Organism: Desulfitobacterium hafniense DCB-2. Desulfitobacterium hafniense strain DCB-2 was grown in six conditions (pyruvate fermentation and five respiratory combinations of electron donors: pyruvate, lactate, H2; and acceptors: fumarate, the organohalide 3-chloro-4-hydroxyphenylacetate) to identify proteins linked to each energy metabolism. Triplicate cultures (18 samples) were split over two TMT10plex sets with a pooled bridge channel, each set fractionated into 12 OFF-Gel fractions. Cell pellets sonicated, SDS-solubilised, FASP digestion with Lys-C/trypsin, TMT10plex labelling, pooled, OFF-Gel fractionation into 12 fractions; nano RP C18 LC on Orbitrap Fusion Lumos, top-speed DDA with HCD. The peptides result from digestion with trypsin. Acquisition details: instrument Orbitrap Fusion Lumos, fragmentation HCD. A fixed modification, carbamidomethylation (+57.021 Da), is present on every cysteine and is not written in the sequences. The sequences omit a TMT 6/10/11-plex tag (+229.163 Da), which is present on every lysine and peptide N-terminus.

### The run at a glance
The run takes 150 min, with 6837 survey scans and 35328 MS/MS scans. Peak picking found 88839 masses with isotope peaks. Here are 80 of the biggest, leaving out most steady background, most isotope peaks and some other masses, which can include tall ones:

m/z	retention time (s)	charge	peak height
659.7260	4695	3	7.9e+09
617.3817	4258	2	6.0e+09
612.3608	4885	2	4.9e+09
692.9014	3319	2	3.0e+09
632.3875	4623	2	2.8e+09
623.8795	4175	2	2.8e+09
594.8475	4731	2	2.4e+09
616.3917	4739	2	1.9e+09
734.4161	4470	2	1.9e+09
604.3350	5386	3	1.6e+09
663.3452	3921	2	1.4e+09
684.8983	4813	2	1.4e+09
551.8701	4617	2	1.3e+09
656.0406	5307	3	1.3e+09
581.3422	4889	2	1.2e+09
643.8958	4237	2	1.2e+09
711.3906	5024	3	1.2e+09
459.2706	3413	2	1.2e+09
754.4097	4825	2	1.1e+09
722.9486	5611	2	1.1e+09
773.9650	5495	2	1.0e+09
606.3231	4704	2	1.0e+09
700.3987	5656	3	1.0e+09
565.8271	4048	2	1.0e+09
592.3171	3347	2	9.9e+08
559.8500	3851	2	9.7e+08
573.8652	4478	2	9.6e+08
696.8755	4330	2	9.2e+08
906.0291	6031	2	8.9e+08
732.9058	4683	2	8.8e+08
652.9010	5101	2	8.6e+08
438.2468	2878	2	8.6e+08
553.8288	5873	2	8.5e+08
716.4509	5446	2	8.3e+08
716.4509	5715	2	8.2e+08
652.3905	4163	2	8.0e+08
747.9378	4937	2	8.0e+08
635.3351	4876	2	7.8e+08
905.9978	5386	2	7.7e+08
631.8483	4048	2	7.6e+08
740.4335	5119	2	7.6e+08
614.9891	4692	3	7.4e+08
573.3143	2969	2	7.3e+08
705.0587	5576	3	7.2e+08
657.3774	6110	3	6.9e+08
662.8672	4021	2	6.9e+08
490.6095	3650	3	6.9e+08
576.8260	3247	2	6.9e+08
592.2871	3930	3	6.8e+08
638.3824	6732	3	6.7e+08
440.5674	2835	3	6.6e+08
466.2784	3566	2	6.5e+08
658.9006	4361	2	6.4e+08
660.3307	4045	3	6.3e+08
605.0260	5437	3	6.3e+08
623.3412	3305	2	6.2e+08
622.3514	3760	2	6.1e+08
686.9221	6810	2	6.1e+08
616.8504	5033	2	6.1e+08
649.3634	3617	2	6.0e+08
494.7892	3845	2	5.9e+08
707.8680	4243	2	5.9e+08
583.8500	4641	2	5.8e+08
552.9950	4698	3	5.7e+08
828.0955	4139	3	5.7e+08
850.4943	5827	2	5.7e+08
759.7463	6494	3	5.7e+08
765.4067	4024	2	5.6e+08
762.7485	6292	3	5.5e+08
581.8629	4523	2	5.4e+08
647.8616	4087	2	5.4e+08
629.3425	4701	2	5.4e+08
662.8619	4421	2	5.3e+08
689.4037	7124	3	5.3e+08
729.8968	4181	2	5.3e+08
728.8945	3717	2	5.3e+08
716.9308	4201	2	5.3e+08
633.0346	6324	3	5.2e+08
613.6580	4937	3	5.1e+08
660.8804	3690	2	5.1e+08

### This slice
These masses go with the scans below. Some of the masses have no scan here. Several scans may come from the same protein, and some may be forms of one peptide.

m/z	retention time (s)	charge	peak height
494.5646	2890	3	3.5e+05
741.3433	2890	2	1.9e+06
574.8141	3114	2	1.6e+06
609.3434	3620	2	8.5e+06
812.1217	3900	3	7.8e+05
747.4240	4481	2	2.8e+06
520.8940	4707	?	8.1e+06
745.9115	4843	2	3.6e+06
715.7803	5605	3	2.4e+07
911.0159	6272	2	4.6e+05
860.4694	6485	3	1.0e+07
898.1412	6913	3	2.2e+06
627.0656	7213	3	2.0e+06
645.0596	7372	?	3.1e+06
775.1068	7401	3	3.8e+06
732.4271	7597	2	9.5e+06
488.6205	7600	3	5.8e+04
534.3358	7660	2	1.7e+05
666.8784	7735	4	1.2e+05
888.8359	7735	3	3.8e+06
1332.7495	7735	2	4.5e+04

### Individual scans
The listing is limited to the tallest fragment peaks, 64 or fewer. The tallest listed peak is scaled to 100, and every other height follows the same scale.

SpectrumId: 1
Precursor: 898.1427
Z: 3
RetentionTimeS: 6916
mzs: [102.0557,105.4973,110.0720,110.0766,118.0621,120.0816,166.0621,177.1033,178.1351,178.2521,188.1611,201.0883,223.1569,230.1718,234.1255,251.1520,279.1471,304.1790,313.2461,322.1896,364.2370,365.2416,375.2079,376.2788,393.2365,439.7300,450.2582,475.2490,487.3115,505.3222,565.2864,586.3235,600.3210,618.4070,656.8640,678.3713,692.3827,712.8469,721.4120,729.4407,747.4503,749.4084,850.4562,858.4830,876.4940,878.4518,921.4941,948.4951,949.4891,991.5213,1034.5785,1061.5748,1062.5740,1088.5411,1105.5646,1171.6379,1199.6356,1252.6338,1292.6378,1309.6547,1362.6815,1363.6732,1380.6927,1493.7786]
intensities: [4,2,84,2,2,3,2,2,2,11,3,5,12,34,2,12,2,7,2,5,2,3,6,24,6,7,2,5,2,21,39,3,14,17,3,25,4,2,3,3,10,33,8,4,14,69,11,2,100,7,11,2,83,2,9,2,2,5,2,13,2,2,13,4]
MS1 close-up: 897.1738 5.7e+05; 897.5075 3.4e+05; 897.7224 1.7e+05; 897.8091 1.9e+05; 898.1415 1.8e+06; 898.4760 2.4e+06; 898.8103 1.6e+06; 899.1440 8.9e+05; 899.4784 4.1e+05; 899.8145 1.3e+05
Annotated peaks:
y1+ +K 376.2788
y2+ +E 505.3222
y3+ +I 618.4070
y4+ +E 747.4503
y5+ +E 876.4940
y6+ +D 991.5213
y7+ +N 1105.5646
y8+ +F 1252.6338
y9+ +G 1309.6547
y10+ +A 1380.6927
y11+ +L 1493.7786
b1+ +Y 393.2365
b2+ +G 450.2582
b3+ +D 565.2864
b4+ +L 678.3713
b5+ +A 749.4084
b6+ +E 878.4518
b7+ +A 949.4891
b8+ +L 1062.5740
b9+ +H 1199.6356
b9++ 600.3210
b10++ +L 656.8640
b11++ +A 692.3827
y2-H2O+ 487.3115
y4-H2O+ 729.4407
y5-H2O+ 858.4830
y7-NH3+ 1088.5411
y9-NH3+ 1292.6378
y10-H2O+ 1362.6815
y10-NH3+ 1363.6732
a1+ 365.2416
a5+ 721.4120
a6+ 850.4562
a7+ 921.4941
a8+ 1034.5785
a9+ 1171.6379
internal-AE 201.0883
internal-LH-CO 223.1569
internal-LH 251.1520
internal-ALH 322.1896
internal-LHL 364.2370
immonium E 102.0557
immonium H 110.0720
immonium F 120.0816
cleaved tag 230.1718
Likeliest peptide: YGDLAEALHLAGFNDEEIEK - 99%

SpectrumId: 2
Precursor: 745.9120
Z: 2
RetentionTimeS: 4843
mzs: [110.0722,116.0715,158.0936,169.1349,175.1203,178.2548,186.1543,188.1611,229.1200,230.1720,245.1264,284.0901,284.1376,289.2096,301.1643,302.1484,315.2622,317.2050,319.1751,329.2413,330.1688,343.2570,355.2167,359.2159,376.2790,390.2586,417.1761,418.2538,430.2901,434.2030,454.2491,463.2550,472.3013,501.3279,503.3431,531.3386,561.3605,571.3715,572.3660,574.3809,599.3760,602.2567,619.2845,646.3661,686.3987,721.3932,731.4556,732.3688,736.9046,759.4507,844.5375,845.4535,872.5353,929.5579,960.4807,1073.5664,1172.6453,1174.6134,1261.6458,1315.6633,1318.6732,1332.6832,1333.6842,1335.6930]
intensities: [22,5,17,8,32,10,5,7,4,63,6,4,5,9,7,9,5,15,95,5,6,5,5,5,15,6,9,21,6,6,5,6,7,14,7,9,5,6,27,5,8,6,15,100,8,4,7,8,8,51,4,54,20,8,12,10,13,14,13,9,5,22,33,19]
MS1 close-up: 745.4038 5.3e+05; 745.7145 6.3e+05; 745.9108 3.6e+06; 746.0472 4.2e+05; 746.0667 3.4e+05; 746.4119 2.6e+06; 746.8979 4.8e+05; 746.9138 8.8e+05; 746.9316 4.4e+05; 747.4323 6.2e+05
Annotated peaks:
y1+ +R 175.1203
y3+ +GS 319.1751
y4+ +D 434.2030
y6+ +GQ 619.2845
y7+ +I 732.3688
y8+ +L 845.4535
y9+ +D 960.4807
y10+ +L 1073.5664
y11+ +T 1174.6134
b1+ +S 317.2050
b2+ +T 418.2538
b3+ +L 531.3386
b4+ +D 646.3661
b5+ +L 759.4507
b6+ +I 872.5353
b7+ +G 929.5579
b9+ +QD 1172.6453
y1-NH3+ 158.0936
y2-NH3+ 245.1264
y3-H2O+ 301.1643
y3-NH3+ 302.1484
y4-NH3+ 417.1761
y6-NH3+ 602.2567
a1+ 289.2096
a2+ 390.2586
a3+ 503.3431
a5+ 731.4556
a6+ 844.5375
precursor-H2O++ 736.9046
internal-LD 229.1200
internal-TLD 330.1688
cleaved tag 230.1720
Likeliest peptide: STLDLIGQDGSR - 99%

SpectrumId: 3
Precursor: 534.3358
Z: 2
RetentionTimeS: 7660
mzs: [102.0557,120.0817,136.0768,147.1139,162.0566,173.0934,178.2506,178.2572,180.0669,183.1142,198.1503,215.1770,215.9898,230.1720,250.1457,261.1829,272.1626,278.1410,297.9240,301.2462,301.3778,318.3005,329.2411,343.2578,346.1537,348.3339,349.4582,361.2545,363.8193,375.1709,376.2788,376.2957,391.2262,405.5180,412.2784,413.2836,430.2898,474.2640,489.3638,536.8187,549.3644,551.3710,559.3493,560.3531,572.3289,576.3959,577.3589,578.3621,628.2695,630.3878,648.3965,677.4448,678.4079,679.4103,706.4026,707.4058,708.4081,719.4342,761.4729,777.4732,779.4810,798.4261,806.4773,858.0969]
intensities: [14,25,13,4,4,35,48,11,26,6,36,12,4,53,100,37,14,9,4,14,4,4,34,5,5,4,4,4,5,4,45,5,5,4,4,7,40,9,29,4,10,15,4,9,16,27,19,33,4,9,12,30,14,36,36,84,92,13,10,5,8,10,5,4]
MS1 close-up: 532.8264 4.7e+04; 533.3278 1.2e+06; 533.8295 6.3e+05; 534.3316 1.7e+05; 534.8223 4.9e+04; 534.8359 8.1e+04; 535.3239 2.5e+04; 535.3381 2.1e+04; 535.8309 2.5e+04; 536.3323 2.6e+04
Annotated peaks: none
Likeliest peptide: no reliable match

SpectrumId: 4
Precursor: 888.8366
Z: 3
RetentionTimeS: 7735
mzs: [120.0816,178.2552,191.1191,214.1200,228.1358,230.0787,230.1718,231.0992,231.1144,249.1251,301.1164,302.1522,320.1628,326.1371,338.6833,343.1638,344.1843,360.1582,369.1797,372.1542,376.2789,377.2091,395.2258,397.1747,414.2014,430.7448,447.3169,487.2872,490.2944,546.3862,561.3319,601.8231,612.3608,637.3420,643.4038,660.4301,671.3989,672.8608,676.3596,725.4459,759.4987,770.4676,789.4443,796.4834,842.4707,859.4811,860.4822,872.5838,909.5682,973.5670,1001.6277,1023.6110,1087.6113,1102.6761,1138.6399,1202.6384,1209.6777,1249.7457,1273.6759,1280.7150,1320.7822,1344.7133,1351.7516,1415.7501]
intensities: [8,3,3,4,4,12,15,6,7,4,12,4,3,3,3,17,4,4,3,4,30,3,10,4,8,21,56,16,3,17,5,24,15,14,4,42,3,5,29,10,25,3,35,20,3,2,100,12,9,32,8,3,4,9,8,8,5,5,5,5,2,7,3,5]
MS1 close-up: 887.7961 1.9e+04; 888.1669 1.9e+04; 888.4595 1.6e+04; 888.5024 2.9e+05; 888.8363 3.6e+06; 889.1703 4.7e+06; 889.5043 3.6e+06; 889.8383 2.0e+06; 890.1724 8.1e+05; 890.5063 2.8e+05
Annotated peaks:
y1+ +K 376.2789
y2+ +A 447.3169
y3+ +V 546.3862
y4+ +N 660.4301
y5+ +V 759.4987
y6+ +L 872.5838
y7+ +E 1001.6277
y8+ +T 1102.6761
y9+ +F 1249.7457
y10+ +A 1320.7822
b1+ +M(ox) 377.2091
b2+ +L 490.2944
b3+ +A 561.3319
b4+ +D 676.3596
b5+ +L 789.4443
b6+ +A 860.4822
b7+ +I 973.5670
b8+ +N 1087.6113
b9+ +D 1202.6384
b10+ +A 1273.6759
b11+ +A 1344.7133
b12+ +A 1415.7501
y4-NH3+ 643.4038
b4-CH4SO+ 612.3608
b5-CH4SO+ 725.4459
b6-CH4SO+ 796.4834
b6-H2O+ 842.4707
b7-CH4SO+ 909.5682
b8-CH4SO+ 1023.6110
b9-CH4SO+ 1138.6399
b10-CH4SO+ 1209.6777
b11-CH4SO+ 1280.7150
b12-CH4SO+ 1351.7516
internal-VN 214.1200
internal-IN 228.1358
internal-ND 230.0787
internal-TE 231.0992
internal-FT-H2O 231.1144
internal-FT 249.1251
internal-NDA 301.1164
internal-AFT-H2O 302.1522
internal-AFT 320.1628
internal-IND 343.1638
internal-TEL 344.1843
internal-NDAA 372.1542
internal-AIND 414.2014
immonium F 120.0816
cleaved tag 230.1718
Likeliest peptide: M(ox)LADLAINDAAAFTELVNVAK - 99%

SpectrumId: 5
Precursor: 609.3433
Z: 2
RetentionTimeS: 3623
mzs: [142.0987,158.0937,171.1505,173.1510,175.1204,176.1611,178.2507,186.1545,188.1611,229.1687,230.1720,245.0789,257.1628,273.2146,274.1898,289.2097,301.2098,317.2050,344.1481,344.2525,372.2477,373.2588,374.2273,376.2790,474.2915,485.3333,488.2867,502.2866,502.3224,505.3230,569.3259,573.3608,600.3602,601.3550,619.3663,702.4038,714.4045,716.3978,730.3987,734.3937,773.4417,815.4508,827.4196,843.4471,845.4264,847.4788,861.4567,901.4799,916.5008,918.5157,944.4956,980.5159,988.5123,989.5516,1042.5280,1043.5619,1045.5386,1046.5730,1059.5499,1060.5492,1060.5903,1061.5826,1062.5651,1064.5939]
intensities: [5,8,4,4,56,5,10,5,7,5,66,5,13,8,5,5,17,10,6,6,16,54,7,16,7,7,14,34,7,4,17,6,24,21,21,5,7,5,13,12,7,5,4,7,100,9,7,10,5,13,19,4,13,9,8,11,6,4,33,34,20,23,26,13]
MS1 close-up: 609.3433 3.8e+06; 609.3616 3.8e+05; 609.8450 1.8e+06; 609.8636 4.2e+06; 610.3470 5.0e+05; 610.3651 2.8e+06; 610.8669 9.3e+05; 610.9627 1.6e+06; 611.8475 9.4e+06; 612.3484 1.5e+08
Annotated peaks:
y1+ +R 175.1204
y2+ +V 274.1898
y3+ +V 373.2588
y4+ +D 488.2867
y6+ +VE 716.3978
y8+ +GQ 901.4799
b1+ +S 317.2050
b2+ +G 374.2273
b3+ +Q 502.2866
b4+ +V 601.3550
b5+ +E 730.3987
b6+ +D 845.4264
b7+ +V 944.4956
b8+ +V 1043.5619
y1-NH3+ 158.0937
y2-NH3+ 257.1628
b6-H2O+ 827.4196
a1+ 289.2097
a3+ 474.2915
a4+ 573.3608
a5+ 702.4038
a7+ 916.5008
internal-ED 245.0789
internal-VED 344.1481
cleaved tag 230.1720
Likeliest peptide: SGQVEDVVR - 99%

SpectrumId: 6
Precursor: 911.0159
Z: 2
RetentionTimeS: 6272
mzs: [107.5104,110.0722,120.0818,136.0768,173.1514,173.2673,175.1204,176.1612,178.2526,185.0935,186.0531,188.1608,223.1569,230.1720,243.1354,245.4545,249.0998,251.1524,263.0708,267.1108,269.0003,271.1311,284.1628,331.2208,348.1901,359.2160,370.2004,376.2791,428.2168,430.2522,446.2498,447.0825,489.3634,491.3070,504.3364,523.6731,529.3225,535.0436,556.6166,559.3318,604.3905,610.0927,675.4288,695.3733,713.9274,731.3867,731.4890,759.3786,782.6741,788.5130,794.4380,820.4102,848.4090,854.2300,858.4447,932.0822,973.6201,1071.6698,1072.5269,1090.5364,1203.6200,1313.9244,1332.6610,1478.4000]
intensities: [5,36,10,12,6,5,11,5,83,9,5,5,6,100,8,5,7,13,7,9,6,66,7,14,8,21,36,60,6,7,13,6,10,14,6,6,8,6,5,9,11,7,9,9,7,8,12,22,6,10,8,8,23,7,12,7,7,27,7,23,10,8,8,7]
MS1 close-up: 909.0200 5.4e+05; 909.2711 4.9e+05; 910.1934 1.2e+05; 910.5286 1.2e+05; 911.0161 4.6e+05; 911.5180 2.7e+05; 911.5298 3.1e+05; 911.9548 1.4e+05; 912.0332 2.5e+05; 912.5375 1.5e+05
Annotated peaks:
y1+ +K 376.2791
y2+ +L 489.3634
y4+ +LE 731.4890
y6+ +LE 973.6201
b1+ +E 359.2160
b2+ +S 446.2498
b3+ +I 559.3318
b5+ +CE 848.4090
b7+ +LE 1090.5364
b8+ +L 1203.6200
b9+ +E 1332.6610
b7-H2O+ 1072.5269
a1+ 331.2208
a5+ 820.4102
cleaved tag 230.1720
Likeliest peptide: ESICELELELK - 99%

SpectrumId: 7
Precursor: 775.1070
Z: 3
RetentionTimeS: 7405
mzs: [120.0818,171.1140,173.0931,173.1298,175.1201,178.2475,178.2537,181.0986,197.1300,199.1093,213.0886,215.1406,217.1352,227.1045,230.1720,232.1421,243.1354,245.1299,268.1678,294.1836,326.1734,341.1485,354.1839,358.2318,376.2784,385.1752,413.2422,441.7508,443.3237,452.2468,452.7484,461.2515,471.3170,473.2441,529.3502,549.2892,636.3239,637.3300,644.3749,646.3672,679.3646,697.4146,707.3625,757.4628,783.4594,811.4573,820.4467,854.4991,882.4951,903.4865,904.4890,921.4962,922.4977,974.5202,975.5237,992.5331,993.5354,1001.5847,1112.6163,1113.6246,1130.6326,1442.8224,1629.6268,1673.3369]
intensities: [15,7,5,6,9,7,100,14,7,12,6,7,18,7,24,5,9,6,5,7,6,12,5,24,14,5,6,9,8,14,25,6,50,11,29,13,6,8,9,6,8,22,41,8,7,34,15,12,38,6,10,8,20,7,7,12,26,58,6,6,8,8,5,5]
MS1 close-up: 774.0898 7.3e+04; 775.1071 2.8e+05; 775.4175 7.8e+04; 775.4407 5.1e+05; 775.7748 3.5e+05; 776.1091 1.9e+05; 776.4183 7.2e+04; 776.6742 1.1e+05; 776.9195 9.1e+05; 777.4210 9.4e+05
Annotated peaks:
y1+ +R 175.1201
y2+ +G 232.1421
y5+ +LAI 529.3502
y6+ +D 644.3749
y7+ +L 757.4628
y9+ +PF 1001.5847
y10+ +E 1130.6326
b1+ +Q 358.2318
b2+ +L 471.3170
b4+ +PE 697.4146
b5+ +N 811.4573
b6+ +A 882.4951
y10-H2O+ 1112.6163
a2+ 443.3237
a5+ 783.4594
a6+ 854.4991
internal-PEN 341.1485
internal-LDLA 413.2422
internal-PFLD 473.2441
immonium F 120.0818
cleaved tag 230.1720
y10-H2O+ iso1 1113.6246
Likeliest peptide: QLPENAPTLEPFLDLAIGR - 99%

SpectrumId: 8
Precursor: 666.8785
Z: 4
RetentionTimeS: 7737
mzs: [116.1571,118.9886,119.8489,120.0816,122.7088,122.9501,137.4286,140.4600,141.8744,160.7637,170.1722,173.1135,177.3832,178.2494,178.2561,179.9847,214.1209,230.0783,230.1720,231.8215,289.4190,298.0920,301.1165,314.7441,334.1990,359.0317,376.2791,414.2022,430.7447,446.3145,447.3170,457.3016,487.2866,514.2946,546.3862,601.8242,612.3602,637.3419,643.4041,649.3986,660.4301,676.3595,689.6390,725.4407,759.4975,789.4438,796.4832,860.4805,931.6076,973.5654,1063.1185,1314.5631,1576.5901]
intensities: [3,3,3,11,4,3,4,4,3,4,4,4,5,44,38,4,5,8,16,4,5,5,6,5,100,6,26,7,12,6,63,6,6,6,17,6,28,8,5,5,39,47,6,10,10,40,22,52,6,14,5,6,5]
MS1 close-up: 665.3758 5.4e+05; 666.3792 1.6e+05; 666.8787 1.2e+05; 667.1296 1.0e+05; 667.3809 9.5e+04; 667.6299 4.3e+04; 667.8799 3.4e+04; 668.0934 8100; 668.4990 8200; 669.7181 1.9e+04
Same neutral mass as scan 4, at another charge and at about the same time. The peaks in common include that scan's b5+, b6+, b7+, y1+, y2+, y3+, y4+ and y5+.
Annotated peaks:
y1+ +K 376.2791
y2+ +A 447.3170
y3+ +V 546.3862
y4+ +N 660.4301
y5+ +V 759.4975
b4+ 676.3595
b5+ +L 789.4438
b6+ +A 860.4805
b7+ +I 973.5654
y4-NH3+ 643.4041
b4-CH4SO+ 612.3602
b5-CH4SO+ 725.4407
b6-CH4SO+ 796.4832
internal-VN 214.1209
internal-ND 230.0783
internal-NDA 301.1165
internal-AIND 414.2022
immonium F 120.0816
cleaved tag 230.1720
Likeliest peptide: M(ox)LADLAINDAAAFTELVNVAK - 90%

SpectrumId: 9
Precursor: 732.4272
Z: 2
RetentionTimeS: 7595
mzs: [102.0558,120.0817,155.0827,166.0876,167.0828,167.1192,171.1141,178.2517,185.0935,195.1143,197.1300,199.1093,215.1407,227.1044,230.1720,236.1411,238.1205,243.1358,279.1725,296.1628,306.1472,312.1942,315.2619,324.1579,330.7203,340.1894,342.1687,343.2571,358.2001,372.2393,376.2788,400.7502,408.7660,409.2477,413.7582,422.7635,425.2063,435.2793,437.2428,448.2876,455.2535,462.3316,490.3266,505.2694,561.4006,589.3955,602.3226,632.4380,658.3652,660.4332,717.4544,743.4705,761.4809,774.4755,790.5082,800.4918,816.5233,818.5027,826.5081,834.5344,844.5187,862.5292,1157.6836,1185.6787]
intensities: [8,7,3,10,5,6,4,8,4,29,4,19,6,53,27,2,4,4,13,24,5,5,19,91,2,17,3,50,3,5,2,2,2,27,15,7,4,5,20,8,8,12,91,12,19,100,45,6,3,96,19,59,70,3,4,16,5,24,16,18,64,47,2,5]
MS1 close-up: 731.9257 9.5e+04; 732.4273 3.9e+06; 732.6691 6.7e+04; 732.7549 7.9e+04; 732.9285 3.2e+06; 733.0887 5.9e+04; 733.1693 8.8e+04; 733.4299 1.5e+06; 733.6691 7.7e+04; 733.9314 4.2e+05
Annotated peaks:
y1+ +F 166.0876
y2+ +I 279.1725
y4+ +PE 505.2694
y5+ +P 602.3226
b1+ +L 343.2571
b2+ +F 490.3266
b3+ +V 589.3955
b4+ +A 660.4332
b5+ +T 761.4809
b6+ +T 862.5292
b9+ +PPE 1185.6787
b5-H2O+ 743.4705
b6-H2O+ 844.5187
a1+ 315.2619
a2+ 462.3316
a3+ 561.4006
a4+ 632.4380
a6+ 834.5344
a9+ 1157.6836
internal-PP-CO 167.1192
internal-VA 171.1141
internal-PP 195.1143
internal-TP 199.1093
internal-EI-CO 215.1407
internal-PE 227.1044
internal-EI 243.1358
internal-TPP 296.1628
internal-PPE-H2O 306.1472
internal-PPE 324.1579
internal-PEI 340.1894
internal-TPPE 425.2063
internal-PPEI 437.2428
immonium E 102.0558
immonium F 120.0817
cleaved tag 230.1720
Likeliest peptide: LFVATTPPEIF - 99%

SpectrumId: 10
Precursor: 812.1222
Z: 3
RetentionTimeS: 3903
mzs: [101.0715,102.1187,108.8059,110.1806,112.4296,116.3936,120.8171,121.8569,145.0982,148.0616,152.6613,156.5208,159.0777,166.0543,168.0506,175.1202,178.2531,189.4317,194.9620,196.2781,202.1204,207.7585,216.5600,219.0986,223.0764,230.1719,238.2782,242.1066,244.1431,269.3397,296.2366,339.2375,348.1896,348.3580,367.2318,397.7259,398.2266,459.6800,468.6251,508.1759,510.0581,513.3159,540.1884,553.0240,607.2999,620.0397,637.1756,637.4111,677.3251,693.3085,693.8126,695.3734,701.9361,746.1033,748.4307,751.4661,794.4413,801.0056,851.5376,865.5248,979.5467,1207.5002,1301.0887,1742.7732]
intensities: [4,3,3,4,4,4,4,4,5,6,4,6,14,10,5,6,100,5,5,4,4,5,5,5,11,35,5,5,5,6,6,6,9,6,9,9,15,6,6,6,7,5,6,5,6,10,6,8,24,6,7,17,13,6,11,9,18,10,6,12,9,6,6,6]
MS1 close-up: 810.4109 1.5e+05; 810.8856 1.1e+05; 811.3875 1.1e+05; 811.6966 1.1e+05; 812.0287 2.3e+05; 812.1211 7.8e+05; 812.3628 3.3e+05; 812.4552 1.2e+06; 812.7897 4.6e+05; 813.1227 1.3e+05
Annotated peaks:
y1+ +E 148.0616
y2+ +A 219.0986
b5++ 637.4111
b6++ +E 701.9361
b7++ +V 751.4661
b8++ +V 801.0056
b9++ +E 865.5248
immonium Q 101.0715
cleaved tag 230.1719
Likeliest peptide: AEKKEEVVEQEQTAE - 90%

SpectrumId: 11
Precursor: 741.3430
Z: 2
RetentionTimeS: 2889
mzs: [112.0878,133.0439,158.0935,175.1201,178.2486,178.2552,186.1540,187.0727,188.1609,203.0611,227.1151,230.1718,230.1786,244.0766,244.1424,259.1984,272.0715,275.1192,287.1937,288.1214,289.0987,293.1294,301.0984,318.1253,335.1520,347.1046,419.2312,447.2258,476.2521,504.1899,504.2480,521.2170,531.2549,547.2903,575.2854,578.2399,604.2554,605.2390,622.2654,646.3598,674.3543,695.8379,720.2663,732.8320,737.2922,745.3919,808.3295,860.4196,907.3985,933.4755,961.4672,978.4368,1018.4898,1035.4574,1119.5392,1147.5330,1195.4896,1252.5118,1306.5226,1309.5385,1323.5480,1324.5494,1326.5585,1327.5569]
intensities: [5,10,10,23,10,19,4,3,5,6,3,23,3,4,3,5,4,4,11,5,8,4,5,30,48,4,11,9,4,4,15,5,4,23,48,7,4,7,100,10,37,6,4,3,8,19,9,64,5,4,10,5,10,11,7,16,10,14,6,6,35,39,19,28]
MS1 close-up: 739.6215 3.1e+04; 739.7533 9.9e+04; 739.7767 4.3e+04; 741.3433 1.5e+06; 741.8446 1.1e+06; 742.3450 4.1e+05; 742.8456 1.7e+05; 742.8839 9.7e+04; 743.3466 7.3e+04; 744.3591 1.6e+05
Annotated peaks:
y1+ +R 175.1201
y2+ +C 335.1520
y4+ +GE 521.2170
y5+ +T 622.2654
y6+ +D 737.2922
y7+ +A 808.3295
y8+ +V 907.3985
y9+ +A 978.4368
y10+ +G 1035.4574
y11+ +C 1195.4896
b1+ +G 287.1937
b2+ +C 447.2258
b3+ +G 504.2480
b4+ +A 575.2854
b5+ +V 674.3543
b6+ +A 745.3919
b7+ +D 860.4196
b8+ +T 961.4672
b9+ +G 1018.4898
b10+ +E 1147.5330
y1-NH3+ 158.0935
y2-NH3+ 318.1253
y4-NH3+ 504.1899
y5-H2O+ 604.2554
y5-NH3+ 605.2390
y6-NH3+ 720.2663
a1+ 259.1984
a2+ 419.2312
a3+ 476.2521
a4+ 547.2903
a5+ 646.3598
a8+ 933.4755
a10+ 1119.5392
precursor-NH3++ 732.8320
internal-AD 187.0727
internal-ADT 288.1214
internal-CGA 289.0987
internal-GEC 347.1046
immonium R-NH3 112.0878
immonium C(cam) 133.0439
cleaved tag 230.1718
Likeliest peptide: GCGAVADTGECR - 99%

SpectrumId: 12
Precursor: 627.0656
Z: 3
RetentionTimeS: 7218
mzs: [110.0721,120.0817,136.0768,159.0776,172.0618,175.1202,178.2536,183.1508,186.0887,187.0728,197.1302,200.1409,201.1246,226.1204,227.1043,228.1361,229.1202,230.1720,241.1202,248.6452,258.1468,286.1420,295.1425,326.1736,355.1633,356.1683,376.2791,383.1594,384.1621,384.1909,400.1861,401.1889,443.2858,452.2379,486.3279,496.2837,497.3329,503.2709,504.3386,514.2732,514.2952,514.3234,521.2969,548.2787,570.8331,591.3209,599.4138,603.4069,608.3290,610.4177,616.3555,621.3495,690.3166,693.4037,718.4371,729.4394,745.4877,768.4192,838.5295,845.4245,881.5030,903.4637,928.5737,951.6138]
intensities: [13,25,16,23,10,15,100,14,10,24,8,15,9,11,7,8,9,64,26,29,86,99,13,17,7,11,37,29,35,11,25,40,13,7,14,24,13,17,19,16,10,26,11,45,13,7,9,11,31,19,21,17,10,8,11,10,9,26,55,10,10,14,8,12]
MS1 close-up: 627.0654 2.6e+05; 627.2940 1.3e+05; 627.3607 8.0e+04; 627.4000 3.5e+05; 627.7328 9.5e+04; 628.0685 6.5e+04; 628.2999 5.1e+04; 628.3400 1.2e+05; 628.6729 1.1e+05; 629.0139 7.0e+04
Annotated peaks:
y1+ +K 376.2791
y2+ +Q 504.3386
y3+ +V 603.4069
y4+ +D 718.4371
y6+ +PL 928.5737
b3+ +GPI 497.3329
b4+ +L 610.4177
b6+ +LD 838.5295
b7+ +L 951.6138
y2-H2O+ 486.3279
cleaved tag 230.1720
Likeliest peptide: GPILLDLPLDVQK - 90%

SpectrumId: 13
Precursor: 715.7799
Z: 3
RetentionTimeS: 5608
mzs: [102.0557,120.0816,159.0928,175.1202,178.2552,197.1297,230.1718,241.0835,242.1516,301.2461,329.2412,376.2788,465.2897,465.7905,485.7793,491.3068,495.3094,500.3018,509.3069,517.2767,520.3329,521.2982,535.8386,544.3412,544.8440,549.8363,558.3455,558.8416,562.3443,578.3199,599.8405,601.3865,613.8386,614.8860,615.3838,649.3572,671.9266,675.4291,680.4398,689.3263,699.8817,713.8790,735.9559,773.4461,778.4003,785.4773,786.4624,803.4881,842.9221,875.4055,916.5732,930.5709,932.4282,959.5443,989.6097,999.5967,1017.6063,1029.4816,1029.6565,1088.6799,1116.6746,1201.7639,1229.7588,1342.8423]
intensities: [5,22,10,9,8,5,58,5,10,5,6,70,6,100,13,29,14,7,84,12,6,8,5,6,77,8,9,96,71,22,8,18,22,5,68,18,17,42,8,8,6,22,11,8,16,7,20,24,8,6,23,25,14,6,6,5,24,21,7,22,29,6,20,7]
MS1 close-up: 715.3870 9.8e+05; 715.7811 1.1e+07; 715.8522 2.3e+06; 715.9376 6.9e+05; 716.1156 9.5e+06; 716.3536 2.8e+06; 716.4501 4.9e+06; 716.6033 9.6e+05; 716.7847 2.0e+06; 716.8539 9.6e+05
Annotated peaks:
y1+ +K 376.2788
y2+ +D 491.3068
y3+ +A 562.3443
y4+ +I 675.4291
y5+ +Q 803.4881
y6+ +I 916.5732
y7+ +I 1029.6565
b1+ +V 329.2412
b4+ +KED 930.5709
b4++ 465.7905
b5+ +S 1017.6063
b5++ 509.3069
b6+ +V 1116.6746
b6++ 558.8416
b7+ +I 1229.7588
b7++ 615.3838
b8+ +I 1342.8423
b8++ 671.9266
b9++ +Q 735.9559
y5-H2O+ 785.4773
y5-NH3+ 786.4624
b5-H2O+ 999.5967
b5-H2O++ 500.3018
b6-H2O++ 549.8363
a1+ 301.2461
a5+ 989.6097
a6+ 1088.6799
a7+ 1201.7639
internal-IQ 242.1516
immonium E 102.0557
cleaved tag 230.1718
Likeliest peptide: VKEDSVIIQIADK - 99%

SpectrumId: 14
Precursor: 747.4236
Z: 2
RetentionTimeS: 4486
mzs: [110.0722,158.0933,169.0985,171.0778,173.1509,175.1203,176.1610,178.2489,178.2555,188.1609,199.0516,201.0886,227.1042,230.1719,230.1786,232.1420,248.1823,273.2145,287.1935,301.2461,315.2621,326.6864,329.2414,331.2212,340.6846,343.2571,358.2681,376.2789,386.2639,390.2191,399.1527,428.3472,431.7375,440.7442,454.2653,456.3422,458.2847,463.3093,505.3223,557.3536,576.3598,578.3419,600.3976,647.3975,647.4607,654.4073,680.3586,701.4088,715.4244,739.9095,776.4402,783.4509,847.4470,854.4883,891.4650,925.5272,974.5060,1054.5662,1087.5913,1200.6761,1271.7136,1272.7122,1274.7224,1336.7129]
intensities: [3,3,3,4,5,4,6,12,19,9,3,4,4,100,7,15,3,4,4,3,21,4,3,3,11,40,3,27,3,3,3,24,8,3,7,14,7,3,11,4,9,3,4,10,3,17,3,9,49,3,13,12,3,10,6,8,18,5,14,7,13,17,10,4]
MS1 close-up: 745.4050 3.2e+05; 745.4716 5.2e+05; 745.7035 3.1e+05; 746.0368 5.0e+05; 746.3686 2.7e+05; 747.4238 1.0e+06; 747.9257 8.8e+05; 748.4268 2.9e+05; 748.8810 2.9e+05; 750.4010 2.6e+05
Annotated peaks:
y1+ +K 376.2789
y2+ +E 505.3223
y3+ +A 576.3598
y4+ +A 647.3975
y5+ +E 776.4402
y6+ +D 891.4650
b1+ +L 343.2571
b2+ +I 456.3422
b5+ +M(ox)DE 847.4470
y1-H2O+ 358.2681
y7-CH4SO+ 974.5060
y8-CH4SO+ 1087.5913
b4-CH4SO+ 654.4073
b5-CH4SO+ 783.4509
b6-CH4SO+ 854.4883
b7-CH4SO+ 925.5272
b8-CH4SO+ 1054.5662
a1+ 315.2621
a2+ 428.3472
precursor-CH4SO++ 715.4244
cleaved tag 230.1719
Likeliest peptide: LIM(ox)DEAAEK - 99%

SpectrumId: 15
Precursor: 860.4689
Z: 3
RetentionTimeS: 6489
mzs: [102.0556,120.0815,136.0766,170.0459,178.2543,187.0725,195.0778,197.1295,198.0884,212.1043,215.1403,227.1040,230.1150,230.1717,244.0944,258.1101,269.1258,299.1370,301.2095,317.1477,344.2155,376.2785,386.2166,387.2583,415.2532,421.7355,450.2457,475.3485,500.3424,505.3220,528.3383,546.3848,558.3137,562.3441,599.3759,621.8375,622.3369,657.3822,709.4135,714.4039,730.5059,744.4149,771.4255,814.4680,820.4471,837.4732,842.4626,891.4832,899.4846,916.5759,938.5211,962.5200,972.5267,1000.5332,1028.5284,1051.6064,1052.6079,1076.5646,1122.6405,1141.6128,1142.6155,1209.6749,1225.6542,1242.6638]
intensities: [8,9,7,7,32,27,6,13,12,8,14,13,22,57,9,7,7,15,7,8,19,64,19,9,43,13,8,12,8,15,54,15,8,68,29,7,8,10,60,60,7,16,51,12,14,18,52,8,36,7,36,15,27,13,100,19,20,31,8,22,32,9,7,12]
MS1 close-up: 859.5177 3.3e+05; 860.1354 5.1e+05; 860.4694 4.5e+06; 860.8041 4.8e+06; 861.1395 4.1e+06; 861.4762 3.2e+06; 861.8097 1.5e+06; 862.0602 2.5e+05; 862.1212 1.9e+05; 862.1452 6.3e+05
Annotated peaks:
y1+ +K 376.2785
y2+ +E 505.3220
y3+ +G 562.3441
y4+ +F 709.4135
y5+ +Q 837.4732
y6+ +T 938.5211
y7+ +L 1051.6064
y8+ +A 1122.6405
y9+ +S 1209.6749
b1+ +N 344.2155
b2+ +A 415.2532
b3+ +I 528.3383
b4+ +A 599.3759
b5+ +D 714.4039
b6+ +G 771.4255
b7+ +A 842.4626
b8+ +G 899.4846
b9+ +E 1028.5284
b10+ +L 1141.6128
b11+ +T 1242.6638
y5-NH3+ 820.4471
a2+ 387.2583
a3+ 500.3424
a7+ 814.4680
a9+ 1000.5332
internal-AD 187.0725
internal-LT-H2O 197.1295
internal-TQ-H2O 212.1043
internal-LT 215.1403
internal-TQ 230.1150
internal-ADG 244.0944
internal-AGE 258.1101
internal-TQS-H2O 299.1370
internal-TQS 317.1477
immonium E 102.0556
immonium F 120.0815
cleaved tag 230.1717
y7+ iso1 1052.6079
Likeliest peptide: NAIADGAGELTQSALTQFGEK - 99%
Probably mixed in: AEQVSFANPEYSIGEAIAVK (3+, m/z 861.14): y2+ 475.3485, y3+ 546.3848, b3+ 558.3137, b4+ 657.3822, y5+ 730.5059, b5+ 744.4149, b6+ 891.4832, y7+ 916.5759, b7+ 962.5200, b8+ 1076.5646

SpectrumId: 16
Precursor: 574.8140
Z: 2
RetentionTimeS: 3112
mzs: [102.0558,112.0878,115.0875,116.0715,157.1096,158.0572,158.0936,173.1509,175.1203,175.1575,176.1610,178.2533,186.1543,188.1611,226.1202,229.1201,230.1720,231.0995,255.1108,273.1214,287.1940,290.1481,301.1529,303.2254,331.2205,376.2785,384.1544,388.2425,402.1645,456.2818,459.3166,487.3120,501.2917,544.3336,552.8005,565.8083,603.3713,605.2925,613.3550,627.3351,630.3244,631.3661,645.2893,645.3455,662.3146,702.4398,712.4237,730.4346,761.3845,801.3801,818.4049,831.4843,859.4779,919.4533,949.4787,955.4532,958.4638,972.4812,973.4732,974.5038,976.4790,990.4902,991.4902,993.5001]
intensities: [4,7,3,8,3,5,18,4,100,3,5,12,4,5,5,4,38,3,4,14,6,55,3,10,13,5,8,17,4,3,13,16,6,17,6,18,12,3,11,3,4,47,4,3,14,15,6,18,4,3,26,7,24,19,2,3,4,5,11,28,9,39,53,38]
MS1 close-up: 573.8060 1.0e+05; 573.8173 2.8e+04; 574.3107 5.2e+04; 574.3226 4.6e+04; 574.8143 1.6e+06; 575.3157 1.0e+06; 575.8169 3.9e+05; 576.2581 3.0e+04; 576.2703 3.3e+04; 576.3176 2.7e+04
Annotated peaks:
y1+ +R 175.1203
y2+ +N(deam) 290.1481
y5+ +SVE 605.2925
y6+ +G 662.3146
y7+ +V 761.3845
y8+ +G 818.4049
b1+ +T 331.2205
b2+ +G 388.2425
b3+ +V 487.3120
b4+ +G 544.3336
b5+ +S 631.3661
b6+ +V 730.4346
b7+ +E 859.4779
b8+ +N(deam) 974.5038
y1-H2O+ 157.1096
y1-NH3+ 158.0936
y2-NH3+ 273.1214
y3-NH3+ 402.1645
y6-NH3+ 645.2893
y8-NH3+ 801.3801
b5-H2O+ 613.3550
b6-H2O+ 712.4237
a1+ 303.2254
a3+ 459.3166
a5+ 603.3713
a6+ 702.4398
a7+ 831.4843
precursor-H2O++ 565.8083
internal-VE 229.1201
internal-GVGS 301.1529
immonium E 102.0558
immonium R-NH3 112.0878
cleaved tag 230.1720
Likeliest peptide: TGVGSVEN(deam)R - 99%

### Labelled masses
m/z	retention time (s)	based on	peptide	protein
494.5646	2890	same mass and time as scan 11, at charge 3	GCGAVADTGECR	Adenylate cyclase (B8FUF5)
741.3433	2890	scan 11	GCGAVADTGECR	Adenylate cyclase (B8FUF5)
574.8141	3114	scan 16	TGVGSVEN(deam)R	Preprotein translocase, YajC subunit (B8FQV1)
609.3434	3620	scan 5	SGQVEDVVR	Adenylate cyclase (B8FUF5)
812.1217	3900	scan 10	AEKKEEVVEQEQTAE	Preprotein translocase, YajC subunit (B8FQV1)
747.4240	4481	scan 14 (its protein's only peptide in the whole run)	LIM(ox)DEAAEK	DUF4367 domain-containing protein (B8G2J7) (rests on one peptide)
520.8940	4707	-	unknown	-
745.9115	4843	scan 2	STLDLIGQDGSR	Adenylate cyclase (B8FUF5)
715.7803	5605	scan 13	VKEDSVIIQIADK	Preprotein translocase, YajC subunit (B8FQV1)
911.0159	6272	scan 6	ESICELELELK	Adenylate cyclase (B8FUF5)
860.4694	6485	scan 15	NAIADGAGELTQSALTQFGEK	Membrane dipeptidase (B8G062)
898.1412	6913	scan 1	YGDLAEALHLAGFNDEEIEK	Membrane dipeptidase (B8G062)
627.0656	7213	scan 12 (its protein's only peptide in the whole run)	GPILLDLPLDVQK	Acetolactate synthase (B8G118) (rests on one peptide)
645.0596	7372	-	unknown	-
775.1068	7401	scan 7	QLPENAPTLEPFLDLAIGR	Adenylate cyclase (B8FUF5)
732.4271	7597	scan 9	LFVATTPPEIF	Transcriptional regulator, XRE family (B8FZM1)
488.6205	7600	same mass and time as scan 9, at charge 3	LFVATTPPEIF	Transcriptional regulator, XRE family (B8FZM1)
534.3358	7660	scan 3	unknown	-
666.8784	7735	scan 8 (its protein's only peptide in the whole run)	M(ox)LADLAINDAAAFTELVNVAK	rplT (rests on one peptide)
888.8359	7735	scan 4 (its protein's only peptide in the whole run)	M(ox)LADLAINDAAAFTELVNVAK	rplT (rests on one peptide)
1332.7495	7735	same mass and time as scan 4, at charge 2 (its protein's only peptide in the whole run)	M(ox)LADLAINDAAAFTELVNVAK	rplT (rests on one peptide)

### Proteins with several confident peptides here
- Scans 1 and 15: 2 peptides of Membrane dipeptidase (Dhaf_3100, B8G062). These scans cover residues 138-158 and 281-300 of its 315 residues.
- Scans 2, 5, 6, 7 and 11: 5 peptides of Adenylate cyclase (Dhaf_2542, B8FUF5). These scans cover residues 96-107, 208-226, 248-259 and 276-295 of its 328 residues.
- Scans 10, 13 and 16: 3 peptides of Preprotein translocase, YajC subunit (Dhaf_3621, B8FQV1). These scans cover residues 60-72, 80-88 and 104-118 of its 118 residues.